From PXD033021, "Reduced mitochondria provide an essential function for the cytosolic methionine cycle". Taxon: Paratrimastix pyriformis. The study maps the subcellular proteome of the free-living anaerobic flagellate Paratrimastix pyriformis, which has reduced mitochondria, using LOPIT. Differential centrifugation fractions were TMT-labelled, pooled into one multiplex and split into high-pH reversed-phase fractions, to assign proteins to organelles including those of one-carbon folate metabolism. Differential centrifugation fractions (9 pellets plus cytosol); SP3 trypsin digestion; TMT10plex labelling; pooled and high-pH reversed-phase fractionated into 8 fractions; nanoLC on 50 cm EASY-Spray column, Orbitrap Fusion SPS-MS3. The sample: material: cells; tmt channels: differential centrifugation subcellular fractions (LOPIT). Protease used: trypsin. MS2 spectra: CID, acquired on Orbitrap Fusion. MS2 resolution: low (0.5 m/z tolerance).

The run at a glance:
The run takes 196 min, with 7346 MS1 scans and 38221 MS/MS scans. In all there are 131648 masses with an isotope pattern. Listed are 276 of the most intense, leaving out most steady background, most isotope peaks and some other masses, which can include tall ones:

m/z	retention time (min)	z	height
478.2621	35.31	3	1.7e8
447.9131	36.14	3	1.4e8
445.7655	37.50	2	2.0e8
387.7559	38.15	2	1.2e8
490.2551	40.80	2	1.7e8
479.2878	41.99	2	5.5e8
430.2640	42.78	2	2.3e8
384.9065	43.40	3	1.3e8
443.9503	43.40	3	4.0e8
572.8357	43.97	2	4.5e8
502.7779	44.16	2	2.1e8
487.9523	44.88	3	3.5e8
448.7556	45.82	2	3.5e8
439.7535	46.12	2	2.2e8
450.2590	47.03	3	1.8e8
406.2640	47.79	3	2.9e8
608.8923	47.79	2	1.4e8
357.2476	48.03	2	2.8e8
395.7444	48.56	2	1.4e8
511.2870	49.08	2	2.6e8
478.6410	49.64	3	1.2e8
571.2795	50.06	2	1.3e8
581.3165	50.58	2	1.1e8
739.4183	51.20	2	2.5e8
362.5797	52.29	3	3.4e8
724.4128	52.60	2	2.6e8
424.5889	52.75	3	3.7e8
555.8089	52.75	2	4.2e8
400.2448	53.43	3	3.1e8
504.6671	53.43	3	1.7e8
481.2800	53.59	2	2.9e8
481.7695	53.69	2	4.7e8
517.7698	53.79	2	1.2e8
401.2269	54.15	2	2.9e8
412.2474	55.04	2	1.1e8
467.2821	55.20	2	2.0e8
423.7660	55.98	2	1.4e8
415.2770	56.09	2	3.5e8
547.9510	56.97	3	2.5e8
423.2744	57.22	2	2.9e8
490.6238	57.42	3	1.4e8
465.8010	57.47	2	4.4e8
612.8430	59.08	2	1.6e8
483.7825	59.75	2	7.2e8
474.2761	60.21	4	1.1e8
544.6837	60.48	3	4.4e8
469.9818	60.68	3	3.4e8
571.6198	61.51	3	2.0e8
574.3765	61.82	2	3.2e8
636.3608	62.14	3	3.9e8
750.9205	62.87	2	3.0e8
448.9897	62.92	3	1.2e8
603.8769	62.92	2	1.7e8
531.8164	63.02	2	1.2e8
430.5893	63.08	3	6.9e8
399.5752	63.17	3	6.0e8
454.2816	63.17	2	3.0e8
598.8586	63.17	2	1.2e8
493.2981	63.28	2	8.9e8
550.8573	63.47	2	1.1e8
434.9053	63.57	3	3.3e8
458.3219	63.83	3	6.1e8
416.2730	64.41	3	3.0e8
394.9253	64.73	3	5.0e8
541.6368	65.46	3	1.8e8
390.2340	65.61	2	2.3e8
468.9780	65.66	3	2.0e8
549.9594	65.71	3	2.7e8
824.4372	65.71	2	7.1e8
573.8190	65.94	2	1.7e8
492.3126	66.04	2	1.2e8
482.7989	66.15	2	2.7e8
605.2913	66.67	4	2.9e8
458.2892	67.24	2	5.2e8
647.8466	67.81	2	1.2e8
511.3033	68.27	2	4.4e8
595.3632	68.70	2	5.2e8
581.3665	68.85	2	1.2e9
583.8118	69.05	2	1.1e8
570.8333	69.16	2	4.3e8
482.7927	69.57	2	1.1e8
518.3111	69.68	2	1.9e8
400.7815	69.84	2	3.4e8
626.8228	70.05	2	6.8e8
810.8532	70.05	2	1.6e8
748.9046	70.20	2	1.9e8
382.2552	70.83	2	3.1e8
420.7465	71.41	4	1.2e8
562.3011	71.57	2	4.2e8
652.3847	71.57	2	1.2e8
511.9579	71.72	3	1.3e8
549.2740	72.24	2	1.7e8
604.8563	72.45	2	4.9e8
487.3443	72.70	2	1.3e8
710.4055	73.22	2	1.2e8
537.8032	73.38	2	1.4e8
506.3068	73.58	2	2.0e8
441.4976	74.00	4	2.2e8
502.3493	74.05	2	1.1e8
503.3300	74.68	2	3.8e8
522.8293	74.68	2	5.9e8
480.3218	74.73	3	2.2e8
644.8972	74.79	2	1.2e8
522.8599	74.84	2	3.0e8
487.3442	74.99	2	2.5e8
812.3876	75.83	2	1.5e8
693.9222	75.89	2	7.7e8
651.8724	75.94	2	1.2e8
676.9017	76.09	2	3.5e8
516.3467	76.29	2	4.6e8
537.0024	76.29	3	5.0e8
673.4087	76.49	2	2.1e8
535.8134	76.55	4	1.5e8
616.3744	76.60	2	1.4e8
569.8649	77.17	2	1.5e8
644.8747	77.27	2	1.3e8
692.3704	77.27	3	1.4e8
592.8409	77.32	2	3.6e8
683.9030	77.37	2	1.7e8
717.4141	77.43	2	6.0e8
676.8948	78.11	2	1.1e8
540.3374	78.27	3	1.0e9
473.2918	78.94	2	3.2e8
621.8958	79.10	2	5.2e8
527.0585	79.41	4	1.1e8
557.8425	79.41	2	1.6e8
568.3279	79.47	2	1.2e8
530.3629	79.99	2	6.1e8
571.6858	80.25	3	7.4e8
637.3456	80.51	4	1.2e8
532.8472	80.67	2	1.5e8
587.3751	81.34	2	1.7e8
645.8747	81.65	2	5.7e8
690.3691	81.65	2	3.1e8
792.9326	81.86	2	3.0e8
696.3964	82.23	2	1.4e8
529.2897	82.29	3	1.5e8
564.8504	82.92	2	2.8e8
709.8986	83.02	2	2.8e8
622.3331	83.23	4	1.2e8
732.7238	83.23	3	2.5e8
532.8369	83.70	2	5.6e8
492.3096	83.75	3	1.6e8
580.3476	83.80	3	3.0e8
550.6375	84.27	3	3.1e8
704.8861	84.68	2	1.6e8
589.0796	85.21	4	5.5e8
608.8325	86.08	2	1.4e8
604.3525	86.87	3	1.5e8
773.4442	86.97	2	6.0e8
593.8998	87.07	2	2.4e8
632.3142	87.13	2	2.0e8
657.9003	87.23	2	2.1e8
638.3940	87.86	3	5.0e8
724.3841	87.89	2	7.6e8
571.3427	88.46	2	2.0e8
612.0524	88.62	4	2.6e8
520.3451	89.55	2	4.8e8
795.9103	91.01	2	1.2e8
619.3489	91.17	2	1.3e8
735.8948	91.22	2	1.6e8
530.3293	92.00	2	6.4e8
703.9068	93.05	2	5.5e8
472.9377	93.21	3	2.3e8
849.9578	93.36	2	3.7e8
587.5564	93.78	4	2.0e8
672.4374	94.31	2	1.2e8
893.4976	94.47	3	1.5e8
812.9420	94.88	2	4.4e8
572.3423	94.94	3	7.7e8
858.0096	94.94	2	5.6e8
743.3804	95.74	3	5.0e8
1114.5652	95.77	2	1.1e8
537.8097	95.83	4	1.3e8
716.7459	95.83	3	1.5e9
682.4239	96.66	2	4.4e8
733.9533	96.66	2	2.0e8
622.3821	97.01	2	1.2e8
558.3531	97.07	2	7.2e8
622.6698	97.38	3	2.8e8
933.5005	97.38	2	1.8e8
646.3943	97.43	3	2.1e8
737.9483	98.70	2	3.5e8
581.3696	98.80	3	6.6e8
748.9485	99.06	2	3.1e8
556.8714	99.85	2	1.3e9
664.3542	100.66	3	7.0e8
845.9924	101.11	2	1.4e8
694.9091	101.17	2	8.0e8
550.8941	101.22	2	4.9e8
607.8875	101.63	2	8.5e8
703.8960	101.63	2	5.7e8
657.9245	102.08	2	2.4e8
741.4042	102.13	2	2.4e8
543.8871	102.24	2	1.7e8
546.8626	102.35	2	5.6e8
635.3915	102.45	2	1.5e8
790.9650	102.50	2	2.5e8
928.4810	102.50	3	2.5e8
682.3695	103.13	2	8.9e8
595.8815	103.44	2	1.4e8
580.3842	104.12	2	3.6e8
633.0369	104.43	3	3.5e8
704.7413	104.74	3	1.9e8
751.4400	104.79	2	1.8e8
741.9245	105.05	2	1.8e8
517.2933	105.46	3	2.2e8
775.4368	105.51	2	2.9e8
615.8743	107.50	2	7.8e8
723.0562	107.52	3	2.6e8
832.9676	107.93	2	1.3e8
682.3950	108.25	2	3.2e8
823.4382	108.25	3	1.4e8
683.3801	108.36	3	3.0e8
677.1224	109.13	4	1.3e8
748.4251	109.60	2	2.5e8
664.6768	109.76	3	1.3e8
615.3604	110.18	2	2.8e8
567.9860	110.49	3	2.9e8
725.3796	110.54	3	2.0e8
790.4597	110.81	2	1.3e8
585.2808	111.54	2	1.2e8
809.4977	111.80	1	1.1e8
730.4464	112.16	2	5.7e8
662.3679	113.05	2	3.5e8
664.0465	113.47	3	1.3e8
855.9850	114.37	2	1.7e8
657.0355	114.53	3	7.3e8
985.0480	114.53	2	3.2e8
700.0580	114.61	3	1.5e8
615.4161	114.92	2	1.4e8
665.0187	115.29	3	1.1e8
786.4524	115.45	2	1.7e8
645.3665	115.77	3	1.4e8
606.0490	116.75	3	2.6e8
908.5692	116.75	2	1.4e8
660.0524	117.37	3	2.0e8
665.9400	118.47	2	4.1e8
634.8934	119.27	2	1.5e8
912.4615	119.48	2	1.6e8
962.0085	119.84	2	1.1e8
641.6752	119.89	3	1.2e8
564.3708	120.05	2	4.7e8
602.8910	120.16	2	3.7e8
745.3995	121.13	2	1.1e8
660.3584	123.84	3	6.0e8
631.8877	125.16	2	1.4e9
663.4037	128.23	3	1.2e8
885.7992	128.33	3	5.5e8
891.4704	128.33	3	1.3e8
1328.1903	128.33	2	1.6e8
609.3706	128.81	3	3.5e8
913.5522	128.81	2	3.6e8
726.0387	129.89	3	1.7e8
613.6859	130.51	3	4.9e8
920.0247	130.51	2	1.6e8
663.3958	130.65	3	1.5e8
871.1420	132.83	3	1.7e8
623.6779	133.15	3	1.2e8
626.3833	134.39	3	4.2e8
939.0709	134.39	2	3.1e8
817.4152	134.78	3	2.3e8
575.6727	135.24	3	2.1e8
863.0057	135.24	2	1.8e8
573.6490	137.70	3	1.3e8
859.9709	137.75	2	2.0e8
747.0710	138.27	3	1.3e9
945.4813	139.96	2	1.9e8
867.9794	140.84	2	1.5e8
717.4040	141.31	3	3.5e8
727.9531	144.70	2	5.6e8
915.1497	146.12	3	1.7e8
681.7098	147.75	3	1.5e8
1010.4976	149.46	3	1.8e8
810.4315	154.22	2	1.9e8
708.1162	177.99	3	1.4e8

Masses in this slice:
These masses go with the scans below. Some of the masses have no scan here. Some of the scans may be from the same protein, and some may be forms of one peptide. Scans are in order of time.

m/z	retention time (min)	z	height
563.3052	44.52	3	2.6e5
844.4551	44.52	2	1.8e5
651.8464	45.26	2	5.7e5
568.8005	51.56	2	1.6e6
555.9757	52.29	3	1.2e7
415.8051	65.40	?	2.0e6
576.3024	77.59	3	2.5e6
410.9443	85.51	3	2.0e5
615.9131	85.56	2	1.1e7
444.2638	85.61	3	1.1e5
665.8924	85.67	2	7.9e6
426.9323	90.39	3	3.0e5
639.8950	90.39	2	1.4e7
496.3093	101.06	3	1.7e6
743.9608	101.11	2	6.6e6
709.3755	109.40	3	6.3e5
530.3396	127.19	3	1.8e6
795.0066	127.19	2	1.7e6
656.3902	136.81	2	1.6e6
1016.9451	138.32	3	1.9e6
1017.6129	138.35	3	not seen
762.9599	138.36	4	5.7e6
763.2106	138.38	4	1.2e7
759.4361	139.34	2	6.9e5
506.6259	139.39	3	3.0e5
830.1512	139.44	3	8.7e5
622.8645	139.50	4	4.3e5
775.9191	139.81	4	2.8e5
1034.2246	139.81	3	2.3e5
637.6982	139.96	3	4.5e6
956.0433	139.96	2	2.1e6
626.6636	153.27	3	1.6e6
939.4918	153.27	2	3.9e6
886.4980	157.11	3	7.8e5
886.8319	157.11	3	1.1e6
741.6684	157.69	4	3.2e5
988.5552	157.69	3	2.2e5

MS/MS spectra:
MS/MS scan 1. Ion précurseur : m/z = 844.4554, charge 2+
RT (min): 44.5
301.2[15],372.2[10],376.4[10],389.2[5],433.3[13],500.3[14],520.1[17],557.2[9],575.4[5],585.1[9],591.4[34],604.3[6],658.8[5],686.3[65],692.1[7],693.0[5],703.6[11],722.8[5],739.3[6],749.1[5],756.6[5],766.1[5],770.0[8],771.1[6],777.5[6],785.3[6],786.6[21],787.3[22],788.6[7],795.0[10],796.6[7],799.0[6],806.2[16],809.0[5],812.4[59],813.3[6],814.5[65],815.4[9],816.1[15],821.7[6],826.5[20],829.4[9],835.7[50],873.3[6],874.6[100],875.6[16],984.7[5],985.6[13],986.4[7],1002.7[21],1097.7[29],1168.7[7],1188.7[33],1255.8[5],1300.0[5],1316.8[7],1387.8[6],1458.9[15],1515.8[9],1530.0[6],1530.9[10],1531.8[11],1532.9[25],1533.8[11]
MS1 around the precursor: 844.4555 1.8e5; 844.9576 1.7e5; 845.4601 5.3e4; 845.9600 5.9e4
Candidates, best first:
1) [+229.1629]-AAQGEQPGEASGK[+229.1629] (almost certain)
Annotation:
- y1, 376.4
- y2, 433.3
- y4, 591.4
- y6, 777.5
- y6^2, 389.2
- y7, 874.6
- y8, 1002.7
- y10, 1188.7
- y11, 1316.8
- y11^2, 658.8
- y12, 1387.8
- b1, 301.2
- b2, 372.2
- b3, 500.3
- b5, 686.3
- b6, 814.5
- b9, 1097.7
- b10, 1168.7
- b11, 1255.8
- y8-18, 984.7
- y8-17, 985.6
- prec-18^2, 835.7
- b6 M+1, 815.4
- y7 M+1, 875.6
- y8-17 M+1, 986.4

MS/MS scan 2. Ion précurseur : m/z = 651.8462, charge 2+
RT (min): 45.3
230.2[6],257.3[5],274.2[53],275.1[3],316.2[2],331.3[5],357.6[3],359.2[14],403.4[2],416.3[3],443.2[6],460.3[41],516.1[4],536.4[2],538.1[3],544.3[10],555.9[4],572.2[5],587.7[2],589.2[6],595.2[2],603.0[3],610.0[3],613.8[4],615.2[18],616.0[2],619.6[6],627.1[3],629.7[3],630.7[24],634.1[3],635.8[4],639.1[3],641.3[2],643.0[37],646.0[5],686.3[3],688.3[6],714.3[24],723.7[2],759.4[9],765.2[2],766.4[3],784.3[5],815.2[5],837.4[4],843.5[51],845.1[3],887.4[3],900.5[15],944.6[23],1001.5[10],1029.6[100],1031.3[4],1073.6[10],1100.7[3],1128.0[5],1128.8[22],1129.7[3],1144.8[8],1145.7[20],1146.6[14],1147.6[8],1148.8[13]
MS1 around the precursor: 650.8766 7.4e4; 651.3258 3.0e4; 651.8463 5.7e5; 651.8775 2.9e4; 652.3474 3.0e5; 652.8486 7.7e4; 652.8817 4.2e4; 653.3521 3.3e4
Candidates, best first:
1) [+229.1629]-EGQAVEGEVR (almost certain)
Annotation:
- y2, 274.2
- y4, 460.3
- y5, 589.2
- y6, 688.3
- y7, 759.4
- y8, 887.4
- y9, 944.6
- b1, 359.2
- b2, 416.3
- b3, 544.3
- b4, 615.2
- b5, 714.3
- b6, 843.5
- b7, 900.5
- b8, 1029.6
- y4-17, 443.2
- y5-17, 572.2
- a1, 331.3
- a8, 1001.5
- prec-18^2, 643.0

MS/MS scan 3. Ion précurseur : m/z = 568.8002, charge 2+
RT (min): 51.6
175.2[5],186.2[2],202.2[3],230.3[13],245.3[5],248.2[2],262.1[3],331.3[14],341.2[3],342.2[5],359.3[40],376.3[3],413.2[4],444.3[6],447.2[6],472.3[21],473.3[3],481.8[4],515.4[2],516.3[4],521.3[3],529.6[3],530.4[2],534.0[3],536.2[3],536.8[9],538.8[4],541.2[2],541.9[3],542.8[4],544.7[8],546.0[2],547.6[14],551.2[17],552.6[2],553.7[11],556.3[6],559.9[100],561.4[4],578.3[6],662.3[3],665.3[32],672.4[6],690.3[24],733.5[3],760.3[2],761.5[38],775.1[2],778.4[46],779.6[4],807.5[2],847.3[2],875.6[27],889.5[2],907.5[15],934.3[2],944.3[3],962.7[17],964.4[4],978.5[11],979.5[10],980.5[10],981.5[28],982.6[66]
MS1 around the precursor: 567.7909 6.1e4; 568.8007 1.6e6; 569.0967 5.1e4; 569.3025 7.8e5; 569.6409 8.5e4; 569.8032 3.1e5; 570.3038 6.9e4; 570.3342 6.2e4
Candidates, best first:
1) [+229.1629]-EALM[+15.9949]GQSR (highly likely)
2) [+229.1629]-ELAM[+15.9949]GQSR (less likely)
These differ by one swap of neighbours.
Annotation, assuming the first:
- y1, 175.2
- y2, 262.1
- y4, 447.2
- y7, 778.4
- b1, 359.3
- b4, 690.3
- b6, 875.6
- b7, 962.7
- y7-18, 760.3
- b4-18, 672.4
- b7-18, 944.3
- a1, 331.3
- a3, 515.4
- prec-18^2, 559.9
- y7 M+1, 779.6

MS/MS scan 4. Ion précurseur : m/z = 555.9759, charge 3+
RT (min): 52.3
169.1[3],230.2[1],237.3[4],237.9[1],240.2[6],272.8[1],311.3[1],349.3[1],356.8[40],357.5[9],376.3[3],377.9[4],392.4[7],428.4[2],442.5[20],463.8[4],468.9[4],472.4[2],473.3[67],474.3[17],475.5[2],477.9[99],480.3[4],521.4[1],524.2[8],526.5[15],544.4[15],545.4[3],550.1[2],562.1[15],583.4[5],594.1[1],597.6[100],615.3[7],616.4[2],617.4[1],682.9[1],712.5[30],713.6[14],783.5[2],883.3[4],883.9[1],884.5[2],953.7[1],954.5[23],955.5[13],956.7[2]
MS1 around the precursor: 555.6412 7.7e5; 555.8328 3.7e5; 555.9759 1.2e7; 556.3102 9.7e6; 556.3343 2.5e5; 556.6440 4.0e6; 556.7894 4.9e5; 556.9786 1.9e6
Candidates, best first:
1) [+229.1629]-LHC[+57.0215]GGEAPAAPK[+229.1629] (almost certain)
Annotation:
- y1, 376.3
- y2, 473.3
- y2^2, 237.3
- y3, 544.4
- y4, 615.3
- y5, 712.5
- y5^2, 356.8
- y6, 783.5
- y6^2, 392.4
- b2, 480.3
- b5^2, 377.9
- b6, 883.3
- b6^2, 442.5
- b7, 954.5
- b7^2, 477.9
- b8^2, 526.5
- b9^2, 562.1
- b10^2, 597.6
- b7-18^2, 468.9
- y2 M+1, 474.3
- y3 M+1, 545.4
- y4 M+1, 616.4
- y5 M+1, 713.6
- b7 M+1, 955.5

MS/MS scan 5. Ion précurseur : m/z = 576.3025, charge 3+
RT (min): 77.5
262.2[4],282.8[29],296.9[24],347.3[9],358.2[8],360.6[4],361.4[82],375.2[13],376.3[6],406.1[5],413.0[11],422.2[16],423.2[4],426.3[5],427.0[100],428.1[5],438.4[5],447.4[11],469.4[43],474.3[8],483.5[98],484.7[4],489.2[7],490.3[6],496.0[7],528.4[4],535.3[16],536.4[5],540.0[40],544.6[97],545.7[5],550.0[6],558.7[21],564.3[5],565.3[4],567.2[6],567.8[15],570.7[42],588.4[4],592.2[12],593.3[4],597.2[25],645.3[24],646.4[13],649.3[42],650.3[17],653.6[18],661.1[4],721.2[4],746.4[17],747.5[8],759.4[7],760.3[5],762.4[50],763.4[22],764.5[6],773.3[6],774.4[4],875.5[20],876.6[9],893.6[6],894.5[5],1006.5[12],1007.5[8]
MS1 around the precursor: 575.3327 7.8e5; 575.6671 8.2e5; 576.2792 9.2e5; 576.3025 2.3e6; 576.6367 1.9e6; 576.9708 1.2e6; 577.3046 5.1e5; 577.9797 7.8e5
Candidates, best first:
1) [+229.1629]-QPHEMILNLC[+57.0215]SR (almost certain)
Annotation:
- y2, 262.2
- y3, 422.2
- y4, 535.3
- y5, 649.3
- y6, 762.4
- y7, 875.5
- y8, 1006.5
- b1, 358.2
- b3, 592.2
- b3^2, 296.9
- b4^2, 361.4
- b5^2, 427.0
- b6^2, 483.5
- b7^2, 540.0
- b8^2, 597.2
- b9^2, 653.6
- b6-18^2, 474.3
- a3, 564.3
- y3 M+1, 423.2
- y4 M+1, 536.4
- b3 M+1, 593.3
- y5 M+1, 650.3
- y6 M+1, 763.4
- y7 M+1, 876.6
- y8 M+1, 1007.5

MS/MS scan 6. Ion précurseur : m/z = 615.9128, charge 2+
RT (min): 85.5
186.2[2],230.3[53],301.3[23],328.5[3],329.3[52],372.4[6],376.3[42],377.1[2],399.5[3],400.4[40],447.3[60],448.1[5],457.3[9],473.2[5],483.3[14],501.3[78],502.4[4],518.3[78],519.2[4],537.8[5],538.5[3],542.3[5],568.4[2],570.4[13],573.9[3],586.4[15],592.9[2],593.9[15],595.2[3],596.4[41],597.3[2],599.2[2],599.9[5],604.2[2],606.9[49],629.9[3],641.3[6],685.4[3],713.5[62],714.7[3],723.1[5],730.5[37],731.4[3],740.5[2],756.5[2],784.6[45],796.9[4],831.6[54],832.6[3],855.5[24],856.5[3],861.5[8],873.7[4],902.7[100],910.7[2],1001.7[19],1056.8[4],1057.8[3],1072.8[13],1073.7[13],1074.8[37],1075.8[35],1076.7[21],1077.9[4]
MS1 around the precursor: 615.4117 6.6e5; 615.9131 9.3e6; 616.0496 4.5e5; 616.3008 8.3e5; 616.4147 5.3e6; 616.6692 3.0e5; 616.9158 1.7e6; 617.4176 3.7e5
Candidates, best first:
1) [+229.1629]-VATIVAAK[+229.1629] (almost certain)
Annotation:
- y1, 376.3
- y2, 447.3
- y3, 518.3
- y5, 730.5
- y6, 831.6
- y7, 902.7
- b1, 329.3
- b2, 400.4
- b3, 501.3
- b5, 713.5
- b6, 784.6
- b7, 855.5
- b3-18, 483.3
- b4-18, 596.4
- a1, 301.3
- a2, 372.4
- a3, 473.2
- a4, 586.4
- a6, 756.5
- prec-18^2, 606.9
- y1 M+1, 377.1
- y2 M+1, 448.1
- b3 M+1, 502.4
- y3 M+1, 519.2
- b4-18 M+1, 597.3
- y5 M+1, 731.4
- y6 M+1, 832.6
- b7 M+1, 856.5

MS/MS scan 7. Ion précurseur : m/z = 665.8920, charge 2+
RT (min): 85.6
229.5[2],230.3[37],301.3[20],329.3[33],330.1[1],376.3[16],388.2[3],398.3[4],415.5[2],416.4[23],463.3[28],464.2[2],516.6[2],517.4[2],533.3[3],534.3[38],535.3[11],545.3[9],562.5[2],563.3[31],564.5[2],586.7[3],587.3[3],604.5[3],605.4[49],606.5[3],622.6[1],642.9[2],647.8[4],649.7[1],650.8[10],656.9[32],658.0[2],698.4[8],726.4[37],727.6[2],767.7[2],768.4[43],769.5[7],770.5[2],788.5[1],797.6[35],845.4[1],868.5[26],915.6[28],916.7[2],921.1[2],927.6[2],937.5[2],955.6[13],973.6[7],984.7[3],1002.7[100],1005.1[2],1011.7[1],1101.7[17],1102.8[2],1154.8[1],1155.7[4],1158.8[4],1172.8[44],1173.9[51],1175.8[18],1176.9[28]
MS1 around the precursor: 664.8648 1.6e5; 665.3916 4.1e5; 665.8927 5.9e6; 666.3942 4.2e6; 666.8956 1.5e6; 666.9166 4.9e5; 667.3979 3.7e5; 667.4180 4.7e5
Candidates, best first:
1) [+229.1629]-VSFYAASK[+229.1629] (almost certain)
Annotation:
- y1, 376.3
- y2, 463.3
- y3, 534.3
- y4, 605.4
- y5, 768.4
- y6, 915.6
- y7, 1002.7
- b1, 329.3
- b2, 416.4
- b3, 563.3
- b4, 726.4
- b5, 797.6
- b6, 868.5
- b7, 955.6
- y4-18, 587.3
- y7-18, 984.7
- b2-18, 398.3
- b3-18, 545.3
- b7-18, 937.5
- a1, 301.3
- a2, 388.2
- a4, 698.4
- prec-18^2, 656.9
- y2 M+1, 464.2
- b3 M+1, 564.5
- y4 M+1, 606.5
- y6 M+1, 916.7

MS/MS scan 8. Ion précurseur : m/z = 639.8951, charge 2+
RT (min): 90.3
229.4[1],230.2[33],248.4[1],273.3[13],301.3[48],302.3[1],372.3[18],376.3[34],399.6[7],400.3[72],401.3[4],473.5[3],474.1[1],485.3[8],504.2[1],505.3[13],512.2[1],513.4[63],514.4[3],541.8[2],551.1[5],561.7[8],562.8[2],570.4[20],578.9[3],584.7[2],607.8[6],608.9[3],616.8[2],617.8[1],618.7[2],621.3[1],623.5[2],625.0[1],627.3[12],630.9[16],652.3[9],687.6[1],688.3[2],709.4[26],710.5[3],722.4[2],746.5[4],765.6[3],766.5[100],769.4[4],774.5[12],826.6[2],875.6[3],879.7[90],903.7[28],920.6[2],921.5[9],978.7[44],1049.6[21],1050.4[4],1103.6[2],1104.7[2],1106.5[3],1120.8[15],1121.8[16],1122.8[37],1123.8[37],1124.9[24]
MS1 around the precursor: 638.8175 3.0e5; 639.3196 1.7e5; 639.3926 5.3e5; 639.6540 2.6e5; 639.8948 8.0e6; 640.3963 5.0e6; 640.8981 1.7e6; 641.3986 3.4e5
Candidates, best first:
1) [+229.1629]-AVIGGFEK[+229.1629] (almost certain)
Annotation:
- y1, 376.3
- y2, 505.3
- y3, 652.3
- y4, 709.4
- y5, 766.5
- y6, 879.7
- y7, 978.7
- b1, 301.3
- b2, 400.3
- b3, 513.4
- b4, 570.4
- b5, 627.3
- b6, 774.5
- b7, 903.7
- a1, 273.3
- a2, 372.3
- a3, 485.3
- a6, 746.5
- prec-18^2, 630.9
- b2 M+1, 401.3
- b3 M+1, 514.4
- y4 M+1, 710.5

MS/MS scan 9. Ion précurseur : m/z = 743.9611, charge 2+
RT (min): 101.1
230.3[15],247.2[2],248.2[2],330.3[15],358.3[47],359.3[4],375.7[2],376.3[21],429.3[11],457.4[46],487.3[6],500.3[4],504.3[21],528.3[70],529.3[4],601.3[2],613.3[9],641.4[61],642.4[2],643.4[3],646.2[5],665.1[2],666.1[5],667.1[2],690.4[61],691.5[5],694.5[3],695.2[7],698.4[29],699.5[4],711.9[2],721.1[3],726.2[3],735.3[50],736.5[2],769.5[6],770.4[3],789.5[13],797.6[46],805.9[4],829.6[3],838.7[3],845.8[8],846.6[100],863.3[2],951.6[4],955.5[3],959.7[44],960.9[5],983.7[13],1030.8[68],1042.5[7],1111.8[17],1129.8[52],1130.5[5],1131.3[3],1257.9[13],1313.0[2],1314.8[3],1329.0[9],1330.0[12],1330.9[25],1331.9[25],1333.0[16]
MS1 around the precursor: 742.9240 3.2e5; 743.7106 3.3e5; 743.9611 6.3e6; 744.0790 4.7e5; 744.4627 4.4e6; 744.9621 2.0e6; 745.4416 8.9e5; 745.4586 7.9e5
Candidates, best first:
1) [+229.1629]-QVAIGVWQK[+229.1629] (almost certain)
Annotation:
- y1, 376.3
- y2, 504.3
- y3, 690.4
- y4, 789.5
- y5, 846.6
- y6, 959.7
- y7, 1030.8
- y8, 1129.8
- b1, 358.3
- b2, 457.4
- b3, 528.3
- b4, 641.4
- b5, 698.4
- b6, 797.6
- b7, 983.7
- b8, 1111.8
- y2-17, 487.3
- y5-17, 829.6
- a1, 330.3
- a2, 429.3
- a3, 500.3
- prec-18^2, 735.3
- b3 M+1, 529.3
- b4 M+1, 642.4
- y3 M+1, 691.5
- b5 M+1, 699.5

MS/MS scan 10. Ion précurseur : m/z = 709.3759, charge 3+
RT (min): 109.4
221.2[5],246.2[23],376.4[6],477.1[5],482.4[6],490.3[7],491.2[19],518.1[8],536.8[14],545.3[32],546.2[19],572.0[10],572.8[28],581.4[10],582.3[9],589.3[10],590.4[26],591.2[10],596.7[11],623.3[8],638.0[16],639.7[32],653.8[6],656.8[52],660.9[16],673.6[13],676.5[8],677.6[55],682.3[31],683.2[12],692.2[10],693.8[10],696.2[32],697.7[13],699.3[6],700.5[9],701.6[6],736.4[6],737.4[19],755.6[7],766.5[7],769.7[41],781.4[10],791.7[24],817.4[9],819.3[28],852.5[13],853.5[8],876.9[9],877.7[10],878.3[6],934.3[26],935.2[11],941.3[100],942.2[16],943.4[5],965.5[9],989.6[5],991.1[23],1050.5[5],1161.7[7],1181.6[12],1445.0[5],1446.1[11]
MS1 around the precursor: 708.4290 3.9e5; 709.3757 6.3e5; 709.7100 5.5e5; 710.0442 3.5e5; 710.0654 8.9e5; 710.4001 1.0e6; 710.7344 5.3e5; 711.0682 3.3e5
Candidates, best first:
1) [+229.1629]-LETMLGDTAIAVHPSDAR (highly likely)
Annotation:
- y2, 246.2
- y5, 545.3
- y6, 682.3
- y7, 781.4
- y8, 852.5
- y9, 965.5
- b5, 817.4
- b7, 989.6
- b9, 1161.7
- b9^2, 581.4
- b10^2, 638.0
- b11^2, 673.6
- b12, 1445.0
- b13^2, 791.7
- b16^2, 941.3
- a4, 676.5
- y6 M+1, 683.2
- y8 M+1, 853.5

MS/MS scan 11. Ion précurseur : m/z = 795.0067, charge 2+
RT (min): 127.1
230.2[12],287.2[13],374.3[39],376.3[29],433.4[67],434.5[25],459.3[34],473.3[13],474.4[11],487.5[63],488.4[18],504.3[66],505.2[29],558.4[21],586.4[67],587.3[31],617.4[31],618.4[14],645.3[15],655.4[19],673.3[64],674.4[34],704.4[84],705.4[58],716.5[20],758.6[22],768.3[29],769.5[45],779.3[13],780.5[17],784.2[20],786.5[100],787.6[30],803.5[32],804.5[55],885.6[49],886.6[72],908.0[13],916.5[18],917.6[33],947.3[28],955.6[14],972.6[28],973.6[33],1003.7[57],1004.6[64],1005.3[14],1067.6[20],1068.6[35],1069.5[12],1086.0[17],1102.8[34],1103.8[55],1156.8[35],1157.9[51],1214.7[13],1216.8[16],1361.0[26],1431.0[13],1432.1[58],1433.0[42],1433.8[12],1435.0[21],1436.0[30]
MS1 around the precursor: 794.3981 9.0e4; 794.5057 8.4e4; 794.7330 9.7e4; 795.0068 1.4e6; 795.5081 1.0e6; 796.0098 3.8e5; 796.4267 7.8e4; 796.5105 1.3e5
Candidates, best first:
1) [+229.1629]-GSIVSIVSLAGK[+229.1629] (almost certain)
Annotation:
- y1, 376.3
- y2, 433.4
- y3, 504.3
- y4, 617.4
- y5, 704.4
- y6, 803.5
- y7, 916.5
- y8, 1003.7
- y9, 1102.8
- b1, 287.2
- b2, 374.3
- b3, 487.5
- b4, 586.4
- b5, 673.3
- b7, 885.6
- b8, 972.6
- b10, 1156.8
- b5-18, 655.4
- b9-18, 1067.6
- a3, 459.3
- a4, 558.4
- y2 M+1, 434.5
- b3 M+1, 488.4
- y3 M+1, 505.2
- b4 M+1, 587.3
- y4 M+1, 618.4
- b5 M+1, 674.4

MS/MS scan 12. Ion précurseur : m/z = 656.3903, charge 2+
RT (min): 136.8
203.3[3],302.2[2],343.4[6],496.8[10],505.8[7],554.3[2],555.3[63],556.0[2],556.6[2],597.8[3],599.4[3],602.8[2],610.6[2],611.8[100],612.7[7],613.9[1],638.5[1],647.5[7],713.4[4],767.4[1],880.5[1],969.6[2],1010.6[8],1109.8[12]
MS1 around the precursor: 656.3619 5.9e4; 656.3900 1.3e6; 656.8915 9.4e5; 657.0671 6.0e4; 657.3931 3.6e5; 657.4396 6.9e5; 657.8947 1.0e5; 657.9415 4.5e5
Candidates, best first:
1) [+229.1629]-LPGDTPSIVIA (almost certain)
Annotation:
- y2, 203.3
- y3, 302.2
- y6, 599.4
- y10, 969.6
- b1, 343.4
- b5, 713.4
- b8, 1010.6
- b9, 1109.8
- prec-18^2, 647.5

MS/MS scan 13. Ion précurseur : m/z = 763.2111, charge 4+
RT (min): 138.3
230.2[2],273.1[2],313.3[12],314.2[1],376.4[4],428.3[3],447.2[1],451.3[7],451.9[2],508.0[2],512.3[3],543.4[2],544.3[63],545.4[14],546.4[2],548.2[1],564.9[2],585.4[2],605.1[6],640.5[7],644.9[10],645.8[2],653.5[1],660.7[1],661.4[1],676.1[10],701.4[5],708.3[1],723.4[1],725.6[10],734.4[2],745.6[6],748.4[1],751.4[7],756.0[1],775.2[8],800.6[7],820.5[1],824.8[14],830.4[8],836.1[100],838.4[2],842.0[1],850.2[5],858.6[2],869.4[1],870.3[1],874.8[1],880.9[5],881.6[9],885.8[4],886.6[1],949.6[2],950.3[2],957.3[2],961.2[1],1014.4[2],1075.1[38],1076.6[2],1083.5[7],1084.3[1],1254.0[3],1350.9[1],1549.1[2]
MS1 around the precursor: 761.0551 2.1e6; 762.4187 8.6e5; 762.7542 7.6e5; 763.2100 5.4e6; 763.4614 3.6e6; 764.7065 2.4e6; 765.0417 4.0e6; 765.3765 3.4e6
Candidates, best first:
1) [+229.1629]-VVPQEQLQGAAVVVLC[+57.0215]NLK[+229.1629]PAK[+229.1629] picked at isotope +1 (almost certain)
Annotation:
- y1, 376.4
- y3, 544.3
- y4^2, 451.3
- y6^2, 564.9
- y7^2, 644.9
- y8^2, 701.4
- y10^2, 800.6
- y11^2, 850.2
- y12^2, 885.8
- b2, 428.3
- b7^2, 512.3
- b10^2, 640.5
- b11^2, 676.1
- b12^2, 725.6
- b13^2, 775.2
- b14^2, 824.8
- b15^2, 880.9
- b18^2, 1075.1
- y19-18^3 or b19^3, 836.1
- y3 M+1, 545.4

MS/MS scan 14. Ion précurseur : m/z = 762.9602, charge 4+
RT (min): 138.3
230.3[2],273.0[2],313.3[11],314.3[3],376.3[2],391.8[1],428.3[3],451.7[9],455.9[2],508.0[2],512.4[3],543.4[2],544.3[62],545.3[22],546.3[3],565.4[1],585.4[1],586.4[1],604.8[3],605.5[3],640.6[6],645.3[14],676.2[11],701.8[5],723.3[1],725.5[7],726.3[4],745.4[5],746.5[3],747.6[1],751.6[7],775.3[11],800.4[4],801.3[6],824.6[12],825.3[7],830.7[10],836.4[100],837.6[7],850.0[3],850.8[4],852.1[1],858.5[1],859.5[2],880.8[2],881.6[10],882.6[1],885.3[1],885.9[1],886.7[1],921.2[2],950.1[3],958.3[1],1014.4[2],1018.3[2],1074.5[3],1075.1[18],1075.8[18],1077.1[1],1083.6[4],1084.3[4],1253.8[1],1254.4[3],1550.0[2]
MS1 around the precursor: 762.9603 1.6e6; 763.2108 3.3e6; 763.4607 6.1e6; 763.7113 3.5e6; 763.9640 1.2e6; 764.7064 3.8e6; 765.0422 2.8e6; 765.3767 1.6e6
Candidates, best first:
1) [+229.1629]-VVPQEQLQGAAVVVLC[+57.0215]NLK[+229.1629]PAK[+229.1629] (almost certain)
Annotation:
- y3, 544.3
- y4^2, 451.7
- y5^2, 508.0
- y7^2, 645.3
- y10^2, 800.4
- y11^2, 850.0
- y14^2, 950.1
- b2, 428.3
- b12^2, 725.5
- b13^2, 775.3
- b14^2, 824.6
- b18^2, 1074.5
- y19-18^3, 836.4
- b11^2 or y15^3, 676.2
- y3 M+1, 545.3

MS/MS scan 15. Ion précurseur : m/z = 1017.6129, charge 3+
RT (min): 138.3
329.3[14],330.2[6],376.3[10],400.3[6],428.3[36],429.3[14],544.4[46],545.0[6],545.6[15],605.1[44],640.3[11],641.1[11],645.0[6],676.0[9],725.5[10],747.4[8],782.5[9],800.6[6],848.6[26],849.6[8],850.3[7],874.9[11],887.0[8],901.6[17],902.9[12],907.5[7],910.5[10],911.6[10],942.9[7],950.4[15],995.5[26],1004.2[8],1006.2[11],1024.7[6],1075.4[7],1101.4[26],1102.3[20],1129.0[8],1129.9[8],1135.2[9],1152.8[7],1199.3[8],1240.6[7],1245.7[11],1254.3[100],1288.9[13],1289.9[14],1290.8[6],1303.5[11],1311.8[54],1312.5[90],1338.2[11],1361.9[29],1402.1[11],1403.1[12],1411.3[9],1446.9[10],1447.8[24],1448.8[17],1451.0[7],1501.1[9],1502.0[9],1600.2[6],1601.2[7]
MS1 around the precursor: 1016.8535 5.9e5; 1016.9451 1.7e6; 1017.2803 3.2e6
Candidates, best first:
1) [+229.1629]-VVPQEQLQGAAVVVLC[+57.0215]N[+0.9840]LK[+229.1629]PAK[+229.1629] picked at isotope +1 (less likely)
2) [+229.1629]-VVPQEQLQGAAVVVLC[+57.0215]NLK[+229.1629]PAK[+229.1629] picked at isotope +2 (less likely)
3) [+229.1629]-VVPQEQ[+0.9840]LQGAAVVVLC[+57.0215]NLK[+229.1629]PAK[+229.1629] picked at isotope +1 (less likely)
Either deamidation, or the instrument picked a heavier isotope.
Annotation, assuming the first:
- y1, 376.3
- y3, 544.4
- y4, 901.6
- y6, 1129.9
- y7, 1289.9
- y10, 1601.2
- y14^2, 950.4
- y18^2, 1199.3
- y20^2, 1311.8
- y20^3, 874.9
- b1, 329.3
- b2, 428.3
- b5, 782.5
- b6, 910.5
- b9^2, 605.1
- b11^2, 676.0
- b12^2, 725.5
- b18^2, 1075.4
- b21^2, 1338.2
- a2, 400.3
- b2 M+1, 429.3
- y7 M+1, 1290.8

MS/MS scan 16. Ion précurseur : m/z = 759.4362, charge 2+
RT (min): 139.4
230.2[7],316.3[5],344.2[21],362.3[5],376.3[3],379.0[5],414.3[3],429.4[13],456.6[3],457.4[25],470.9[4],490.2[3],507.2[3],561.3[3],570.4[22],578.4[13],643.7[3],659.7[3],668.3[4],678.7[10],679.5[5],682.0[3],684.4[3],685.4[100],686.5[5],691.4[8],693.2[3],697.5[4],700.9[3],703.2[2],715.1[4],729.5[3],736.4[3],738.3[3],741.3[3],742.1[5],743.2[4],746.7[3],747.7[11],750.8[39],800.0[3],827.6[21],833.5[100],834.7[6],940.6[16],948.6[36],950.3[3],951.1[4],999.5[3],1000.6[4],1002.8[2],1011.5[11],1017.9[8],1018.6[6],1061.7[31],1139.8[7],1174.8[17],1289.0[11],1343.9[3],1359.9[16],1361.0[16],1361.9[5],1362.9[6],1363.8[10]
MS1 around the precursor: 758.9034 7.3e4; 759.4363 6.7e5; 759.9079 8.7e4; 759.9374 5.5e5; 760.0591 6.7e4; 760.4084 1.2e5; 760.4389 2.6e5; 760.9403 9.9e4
Candidates, best first:
1) [+229.1629]-NLIDAAIAQFGR (almost certain)
Annotation:
- y4, 507.2
- y5, 578.4
- y6, 691.4
- y8, 833.5
- y9, 948.6
- y10, 1061.7
- y11, 1174.8
- b1, 344.2
- b2, 457.4
- b3, 570.4
- b4, 685.4
- b6, 827.6
- b7, 940.6
- b8, 1011.5
- b9, 1139.8
- b11, 1343.9
- y3-17, 362.3
- y4-17, 490.2
- y5-17, 561.3
- a1, 316.3
- a2, 429.4
- prec-18^2, 750.8
- b4 M+1, 686.5

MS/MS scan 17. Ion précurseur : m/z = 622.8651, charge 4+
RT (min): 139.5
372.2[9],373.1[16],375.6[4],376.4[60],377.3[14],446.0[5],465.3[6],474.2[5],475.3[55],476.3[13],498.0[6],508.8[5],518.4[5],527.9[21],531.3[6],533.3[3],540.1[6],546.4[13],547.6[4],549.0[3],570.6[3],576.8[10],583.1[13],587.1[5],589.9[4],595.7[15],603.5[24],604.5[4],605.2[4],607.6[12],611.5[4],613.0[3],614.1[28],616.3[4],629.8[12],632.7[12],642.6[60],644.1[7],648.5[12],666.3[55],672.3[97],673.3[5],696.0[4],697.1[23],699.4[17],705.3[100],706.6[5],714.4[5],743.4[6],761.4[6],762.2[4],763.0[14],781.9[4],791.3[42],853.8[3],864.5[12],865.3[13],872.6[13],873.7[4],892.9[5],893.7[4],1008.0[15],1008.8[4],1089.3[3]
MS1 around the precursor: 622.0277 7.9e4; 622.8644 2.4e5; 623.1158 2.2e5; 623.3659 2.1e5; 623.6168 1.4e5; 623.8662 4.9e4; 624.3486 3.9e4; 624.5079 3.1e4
Candidates, best first:
1) [+229.1629]-RLPIVADAVVEMGFGTGAVK[+229.1629] (almost certain)
Annotation:
- y1, 376.4
- y2, 475.3
- y3, 546.4
- y4, 603.5
- y6, 761.4
- b9^2, 583.1
- b10^2, 632.7
- b11^2, 697.1
- b13^2, 791.3
- b14^2, 864.5
- b18^2, 1008.0
- y1 M+1, 377.3
- y2 M+1, 476.3
- y3 M+1, 547.6
- y4 M+1, 604.5

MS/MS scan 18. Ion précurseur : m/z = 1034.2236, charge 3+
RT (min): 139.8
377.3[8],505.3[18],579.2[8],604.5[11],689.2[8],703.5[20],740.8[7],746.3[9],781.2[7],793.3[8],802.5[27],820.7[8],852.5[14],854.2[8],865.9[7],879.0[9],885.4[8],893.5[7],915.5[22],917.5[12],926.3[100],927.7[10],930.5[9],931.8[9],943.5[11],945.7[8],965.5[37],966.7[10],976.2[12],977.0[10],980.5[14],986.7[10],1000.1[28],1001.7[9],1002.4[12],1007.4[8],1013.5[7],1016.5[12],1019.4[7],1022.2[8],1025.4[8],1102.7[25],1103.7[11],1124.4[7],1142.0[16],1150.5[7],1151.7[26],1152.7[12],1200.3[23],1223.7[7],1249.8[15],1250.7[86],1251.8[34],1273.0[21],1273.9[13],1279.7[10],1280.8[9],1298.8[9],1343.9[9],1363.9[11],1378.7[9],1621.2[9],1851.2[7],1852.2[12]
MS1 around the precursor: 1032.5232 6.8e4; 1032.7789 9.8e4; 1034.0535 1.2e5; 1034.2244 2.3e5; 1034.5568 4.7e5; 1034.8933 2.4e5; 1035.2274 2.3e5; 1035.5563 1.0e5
Candidates, best first:
1) [+229.1629]-MSGFEALWVPGTDHAGIATQVVVEK[+229.1629] (almost certain)
Annotation:
- y3, 604.5
- y4, 703.5
- y5, 802.5
- y6, 930.5
- y8, 1102.7
- y10, 1273.0
- y11, 1343.9
- y12^2, 740.8
- y16, 1851.2
- y16^2, 926.3
- y23^3, 885.4
- b5, 781.2
- b6, 852.5
- b7, 965.5
- b8, 1151.7
- b9, 1250.7
- b16^2, 943.5
- b17^2, 1000.1
- b20^2, 1150.5
- y7-18, 1013.5
- y2 or b3, 505.3
- y22^2 or b23^2, 1298.8
- b7 M+1, 966.7
- y8 M+1, 1103.7
- b8 M+1, 1152.7
- b9 M+1, 1251.8
- y10 M+1, 1273.9

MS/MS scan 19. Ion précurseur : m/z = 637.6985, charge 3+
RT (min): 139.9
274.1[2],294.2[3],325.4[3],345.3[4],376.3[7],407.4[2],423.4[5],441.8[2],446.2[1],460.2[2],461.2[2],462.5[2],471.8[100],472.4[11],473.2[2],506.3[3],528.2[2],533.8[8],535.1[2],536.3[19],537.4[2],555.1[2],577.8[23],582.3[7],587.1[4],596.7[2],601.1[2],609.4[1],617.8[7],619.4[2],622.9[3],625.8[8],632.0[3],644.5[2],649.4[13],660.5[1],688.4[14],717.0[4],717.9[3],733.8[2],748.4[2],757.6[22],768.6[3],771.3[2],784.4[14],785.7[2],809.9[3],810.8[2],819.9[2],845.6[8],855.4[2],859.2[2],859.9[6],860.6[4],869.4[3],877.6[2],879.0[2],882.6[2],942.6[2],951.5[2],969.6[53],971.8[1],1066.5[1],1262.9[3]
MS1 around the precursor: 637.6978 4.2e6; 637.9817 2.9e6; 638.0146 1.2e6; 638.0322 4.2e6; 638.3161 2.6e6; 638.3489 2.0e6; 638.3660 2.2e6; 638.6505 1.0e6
Candidates, best first:
1) [+229.1629]-WVELPDPPVLC[+57.0215]K[+229.1629] (almost certain)
Annotation:
- y1, 376.3
- y2, 536.3
- y3, 649.4
- y3^2, 325.4
- y5, 845.6
- y5^2, 423.4
- y6, 942.6
- y6^2, 471.8
- y8^2, 577.8
- b4, 757.6
- b6, 969.6
- b7^2, 533.8
- b8^2, 582.3
- b9, 1262.9
- b10^2, 688.4
- b11^2, 768.6
- b9-18^2, 622.9
- y2 M+1, 537.4

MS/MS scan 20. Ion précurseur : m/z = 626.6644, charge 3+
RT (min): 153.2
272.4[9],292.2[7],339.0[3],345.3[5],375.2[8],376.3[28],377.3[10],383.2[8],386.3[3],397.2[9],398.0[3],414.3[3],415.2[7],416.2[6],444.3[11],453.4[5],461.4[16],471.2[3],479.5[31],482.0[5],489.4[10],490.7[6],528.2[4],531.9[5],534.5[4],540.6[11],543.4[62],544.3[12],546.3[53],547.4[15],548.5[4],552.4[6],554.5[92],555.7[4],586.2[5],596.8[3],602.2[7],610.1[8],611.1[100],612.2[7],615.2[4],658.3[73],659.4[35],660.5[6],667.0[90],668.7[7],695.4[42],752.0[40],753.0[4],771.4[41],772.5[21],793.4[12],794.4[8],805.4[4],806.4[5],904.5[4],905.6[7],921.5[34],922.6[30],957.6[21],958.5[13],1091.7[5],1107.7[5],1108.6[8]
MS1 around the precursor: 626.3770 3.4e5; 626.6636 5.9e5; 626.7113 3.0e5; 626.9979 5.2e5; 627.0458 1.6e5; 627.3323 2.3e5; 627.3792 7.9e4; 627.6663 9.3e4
Candidates, best first:
1) [+229.1629]-DVWYQWLDPASLR (almost certain)
Annotation:
- y3, 375.2
- y5, 543.4
- y5^2, 272.4
- y6, 658.3
- y7, 771.4
- y7^2, 386.3
- y8, 957.6
- y8^2, 479.5
- b1, 345.3
- b2, 444.3
- b4, 793.4
- b5, 921.5
- b5^2, 461.4
- b6, 1107.7
- b6^2, 554.5
- b7^2, 611.1
- b5-17, 904.5
- y5 M+1, 544.3
- y6 M+1, 659.4
- y7 M+1, 772.5
- y8 M+1, 958.5

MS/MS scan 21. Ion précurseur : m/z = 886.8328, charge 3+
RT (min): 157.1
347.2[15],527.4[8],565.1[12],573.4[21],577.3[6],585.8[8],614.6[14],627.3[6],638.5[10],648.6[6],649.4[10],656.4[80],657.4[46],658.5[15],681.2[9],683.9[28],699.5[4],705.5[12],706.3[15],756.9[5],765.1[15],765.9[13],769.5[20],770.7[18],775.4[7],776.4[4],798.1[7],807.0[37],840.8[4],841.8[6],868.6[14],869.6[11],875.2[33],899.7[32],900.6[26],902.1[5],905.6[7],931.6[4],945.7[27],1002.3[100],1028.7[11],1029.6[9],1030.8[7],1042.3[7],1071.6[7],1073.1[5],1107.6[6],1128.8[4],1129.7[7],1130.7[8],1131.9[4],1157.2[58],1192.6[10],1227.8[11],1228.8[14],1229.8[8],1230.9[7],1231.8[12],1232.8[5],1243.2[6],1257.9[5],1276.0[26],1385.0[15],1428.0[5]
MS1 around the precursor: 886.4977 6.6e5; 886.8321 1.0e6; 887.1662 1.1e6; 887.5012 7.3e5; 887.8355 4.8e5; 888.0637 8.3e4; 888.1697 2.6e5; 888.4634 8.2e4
Candidates, best first:
1) [+229.1629]-LELNEATAGVSITTC[+57.0215]VLPLVATR picked at isotope +1 (almost certain)
Annotation:
- y3, 347.2
- y6, 656.4
- y7, 769.5
- y8, 868.6
- y9, 1028.7
- y10, 1129.7
- b4, 699.5
- b6, 899.7
- b8, 1071.6
- b9, 1128.8
- b10, 1227.8
- b10^2, 614.6
- b12, 1428.0
- b13^2, 765.1
- y6-18, 638.5
- b12-18^2, 705.5

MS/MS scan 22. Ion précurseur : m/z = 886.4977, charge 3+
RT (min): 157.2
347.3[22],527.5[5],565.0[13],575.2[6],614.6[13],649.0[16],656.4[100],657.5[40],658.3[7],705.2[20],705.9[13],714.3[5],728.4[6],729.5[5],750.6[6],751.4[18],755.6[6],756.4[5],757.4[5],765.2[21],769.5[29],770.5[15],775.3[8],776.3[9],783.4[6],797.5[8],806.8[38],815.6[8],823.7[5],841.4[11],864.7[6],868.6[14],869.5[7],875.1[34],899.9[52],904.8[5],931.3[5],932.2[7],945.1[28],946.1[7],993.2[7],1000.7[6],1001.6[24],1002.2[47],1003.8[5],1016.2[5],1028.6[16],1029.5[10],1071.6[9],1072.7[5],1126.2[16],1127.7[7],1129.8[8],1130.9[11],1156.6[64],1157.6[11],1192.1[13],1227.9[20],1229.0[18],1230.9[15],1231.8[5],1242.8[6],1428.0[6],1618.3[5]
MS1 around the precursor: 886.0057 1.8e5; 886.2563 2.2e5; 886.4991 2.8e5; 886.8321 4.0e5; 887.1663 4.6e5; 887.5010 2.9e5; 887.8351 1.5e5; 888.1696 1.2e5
Candidates, best first:
1) [+229.1629]-LELNEATAGVSITTC[+57.0215]VLPLVATR (almost certain)
Annotation:
- y3, 347.3
- y6, 656.4
- y7, 769.5
- y8, 868.6
- y9, 1028.6
- y10, 1129.8
- y11, 1230.9
- b7, 1000.7
- b8, 1071.6
- b9^2, 565.0
- b10, 1227.9
- b10^2, 614.6
- b12, 1428.0
- b13^2, 765.2
- b14^2, 815.6
- b16^2, 945.1
- b17^2, 1001.6
- b20^2, 1156.6
- b21^2, 1192.1
- y7-18, 751.4
- b11-18^2, 649.0
- b14-18^2, 806.8
- y6 M+1, 657.5
- y7 M+1, 770.5
- y8 M+1, 869.5
- y9 M+1, 1029.5
- b8 M+1, 1072.7
- b10 M+1, 1229.0
- y11 M+1, 1231.8

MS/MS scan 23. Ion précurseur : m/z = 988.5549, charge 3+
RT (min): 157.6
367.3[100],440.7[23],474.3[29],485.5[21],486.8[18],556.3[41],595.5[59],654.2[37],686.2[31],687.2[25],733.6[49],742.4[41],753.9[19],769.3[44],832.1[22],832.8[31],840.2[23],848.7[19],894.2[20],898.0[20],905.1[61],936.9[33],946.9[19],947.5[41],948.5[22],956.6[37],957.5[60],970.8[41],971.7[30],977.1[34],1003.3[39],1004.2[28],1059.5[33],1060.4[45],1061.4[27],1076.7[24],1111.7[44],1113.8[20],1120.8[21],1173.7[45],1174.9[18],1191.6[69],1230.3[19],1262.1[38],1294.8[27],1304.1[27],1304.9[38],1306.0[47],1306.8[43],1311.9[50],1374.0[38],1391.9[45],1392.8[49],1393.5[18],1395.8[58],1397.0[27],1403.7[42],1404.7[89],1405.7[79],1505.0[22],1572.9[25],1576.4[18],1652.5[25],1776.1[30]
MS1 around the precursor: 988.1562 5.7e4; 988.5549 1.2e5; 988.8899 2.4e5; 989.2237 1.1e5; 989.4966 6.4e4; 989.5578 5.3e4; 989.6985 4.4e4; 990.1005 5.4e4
Candidates, best first:
1) [+229.1629]-LVNWSC[+57.0215]ALQSAISDIEVDK[+229.1629]K[+229.1629] (almost certain)
Annotation:
- y2, 733.6
- y2^2, 367.3
- y3, 848.7
- y4, 947.5
- y4^2, 474.3
- y5, 1076.7
- y6^2, 595.5
- y7, 1304.9
- y8, 1391.9
- y9, 1505.0
- y11^2, 832.1
- y16^2, 1111.7
- y18^2, 1262.1
- b3, 556.3
- b4, 742.4
- b7, 1060.4
- b8, 1173.7
- b12, 1572.9
- b19^2, 1294.8
- y4 M+1, 948.5
- b7 M+1, 1061.4
- b8 M+1, 1174.9
- y8 M+1, 1392.8

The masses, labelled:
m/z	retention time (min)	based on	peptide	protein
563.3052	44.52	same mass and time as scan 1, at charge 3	[+229.1629]-AAQGEQPGEASGK[+229.1629]	valine--tRNA ligase (A0ABQ8UM49)
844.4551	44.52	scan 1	[+229.1629]-AAQGEQPGEASGK[+229.1629]	valine--tRNA ligase (A0ABQ8UM49)
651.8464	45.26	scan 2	[+229.1629]-EGQAVEGEVR	valine--tRNA ligase (A0ABQ8UM49)
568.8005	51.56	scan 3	[+229.1629]-EALM[+15.9949]GQSR	valine--tRNA ligase (A0ABQ8UM49)
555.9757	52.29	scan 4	[+229.1629]-LHC[+57.0215]GGEAPAAPK[+229.1629]	valine--tRNA ligase (A0ABQ8UM49)
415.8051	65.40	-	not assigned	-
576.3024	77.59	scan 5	[+229.1629]-QPHEMILNLC[+57.0215]SR	valine--tRNA ligase (A0ABQ8UM49)
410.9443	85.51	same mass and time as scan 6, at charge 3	[+229.1629]-VATIVAAK[+229.1629]	valine--tRNA ligase (A0ABQ8UM49)
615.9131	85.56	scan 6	[+229.1629]-VATIVAAK[+229.1629]	valine--tRNA ligase (A0ABQ8UM49)
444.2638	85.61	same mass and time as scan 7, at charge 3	[+229.1629]-VSFYAASK[+229.1629]	Short chain dehydrogenase (A0ABQ8UIF2)
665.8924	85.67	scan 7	[+229.1629]-VSFYAASK[+229.1629]	Short chain dehydrogenase (A0ABQ8UIF2)
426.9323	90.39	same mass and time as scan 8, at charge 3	[+229.1629]-AVIGGFEK[+229.1629]	valine--tRNA ligase (A0ABQ8UM49)
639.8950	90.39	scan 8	[+229.1629]-AVIGGFEK[+229.1629]	valine--tRNA ligase (A0ABQ8UM49)
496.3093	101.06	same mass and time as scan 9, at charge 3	[+229.1629]-QVAIGVWQK[+229.1629]	valine--tRNA ligase (A0ABQ8UM49)
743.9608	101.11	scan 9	[+229.1629]-QVAIGVWQK[+229.1629]	valine--tRNA ligase (A0ABQ8UM49)
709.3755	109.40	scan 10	[+229.1629]-LETMLGDTAIAVHPSDAR	valine--tRNA ligase (A0ABQ8UM49)
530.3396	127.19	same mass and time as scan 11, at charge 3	[+229.1629]-GSIVSIVSLAGK[+229.1629]	Short chain dehydrogenase (A0ABQ8UIF2)
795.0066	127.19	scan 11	[+229.1629]-GSIVSIVSLAGK[+229.1629]	Short chain dehydrogenase (A0ABQ8UIF2)
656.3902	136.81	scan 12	[+229.1629]-LPGDTPSIVIA	valine--tRNA ligase (A0ABQ8UM49)
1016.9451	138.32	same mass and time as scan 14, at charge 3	[+229.1629]-VVPQEQLQGAAVVVLC[+57.0215]NLK[+229.1629]PAK[+229.1629]	valine--tRNA ligase (A0ABQ8UM49)
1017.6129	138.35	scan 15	[+229.1629]-VVPQEQLQGAAVVVLC[+57.0215]N[+0.9840]LK[+229.1629]PAK[+229.1629] picked at isotope +1 (uncertain)	valine--tRNA ligase (A0ABQ8UM49)
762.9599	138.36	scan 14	[+229.1629]-VVPQEQLQGAAVVVLC[+57.0215]NLK[+229.1629]PAK[+229.1629]	valine--tRNA ligase (A0ABQ8UM49)
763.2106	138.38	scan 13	[+229.1629]-VVPQEQLQGAAVVVLC[+57.0215]NLK[+229.1629]PAK[+229.1629] picked at isotope +1	valine--tRNA ligase (A0ABQ8UM49)
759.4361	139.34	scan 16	[+229.1629]-NLIDAAIAQFGR	Short chain dehydrogenase (A0ABQ8UIF2)
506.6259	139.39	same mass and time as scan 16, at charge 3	[+229.1629]-NLIDAAIAQFGR	Short chain dehydrogenase (A0ABQ8UIF2)
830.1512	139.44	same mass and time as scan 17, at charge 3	[+229.1629]-RLPIVADAVVEMGFGTGAVK[+229.1629]	valine--tRNA ligase (A0ABQ8UM49)
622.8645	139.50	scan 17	[+229.1629]-RLPIVADAVVEMGFGTGAVK[+229.1629]	valine--tRNA ligase (A0ABQ8UM49)
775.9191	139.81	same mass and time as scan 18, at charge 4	[+229.1629]-MSGFEALWVPGTDHAGIATQVVVEK[+229.1629]	valine--tRNA ligase (A0ABQ8UM49)
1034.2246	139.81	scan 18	[+229.1629]-MSGFEALWVPGTDHAGIATQVVVEK[+229.1629]	valine--tRNA ligase (A0ABQ8UM49)
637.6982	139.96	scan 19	[+229.1629]-WVELPDPPVLC[+57.0215]K[+229.1629]	Short chain dehydrogenase (A0ABQ8UIF2)
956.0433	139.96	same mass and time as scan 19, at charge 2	[+229.1629]-WVELPDPPVLC[+57.0215]K[+229.1629]	Short chain dehydrogenase (A0ABQ8UIF2)
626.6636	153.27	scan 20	[+229.1629]-DVWYQWLDPASLR	valine--tRNA ligase (A0ABQ8UM49)
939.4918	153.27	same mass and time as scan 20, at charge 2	[+229.1629]-DVWYQWLDPASLR	valine--tRNA ligase (A0ABQ8UM49)
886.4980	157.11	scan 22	[+229.1629]-LELNEATAGVSITTC[+57.0215]VLPLVATR	Short chain dehydrogenase (A0ABQ8UIF2)
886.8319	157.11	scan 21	[+229.1629]-LELNEATAGVSITTC[+57.0215]VLPLVATR picked at isotope +1	Short chain dehydrogenase (A0ABQ8UIF2)
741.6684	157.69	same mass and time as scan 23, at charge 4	[+229.1629]-LVNWSC[+57.0215]ALQSAISDIEVDK[+229.1629]K[+229.1629]	valine--tRNA ligase (A0ABQ8UM49)
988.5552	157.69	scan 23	[+229.1629]-LVNWSC[+57.0215]ALQSAISDIEVDK[+229.1629]K[+229.1629]	valine--tRNA ligase (A0ABQ8UM49)

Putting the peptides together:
- Scans 1, 2, 3, 4, 5, 6, 8, 9, 10, 12, 13, 14, 15, 17, 18, 20 and 23: 15 peptides of valine--tRNA ligase (PAPYR_5117, A0ABQ8UM49). These scans cover residues 92-116, 195-214, 262-279, 297-316, 391-402, 444-456, 458-467, 762-769, 857-867, 930-937, 1103-1115, 1194-1215, 1256-1276 and 1306-1313 of its 1315 residues.
- Scans 7, 11, 16, 19, 21 and 22: 5 peptides of Short chain dehydrogenase (PAPYR_5046, A0ABQ8UIF2). These scans cover residues 102-113, 129-140, 166-177, 183-190 and 202-224 of its 302 residues.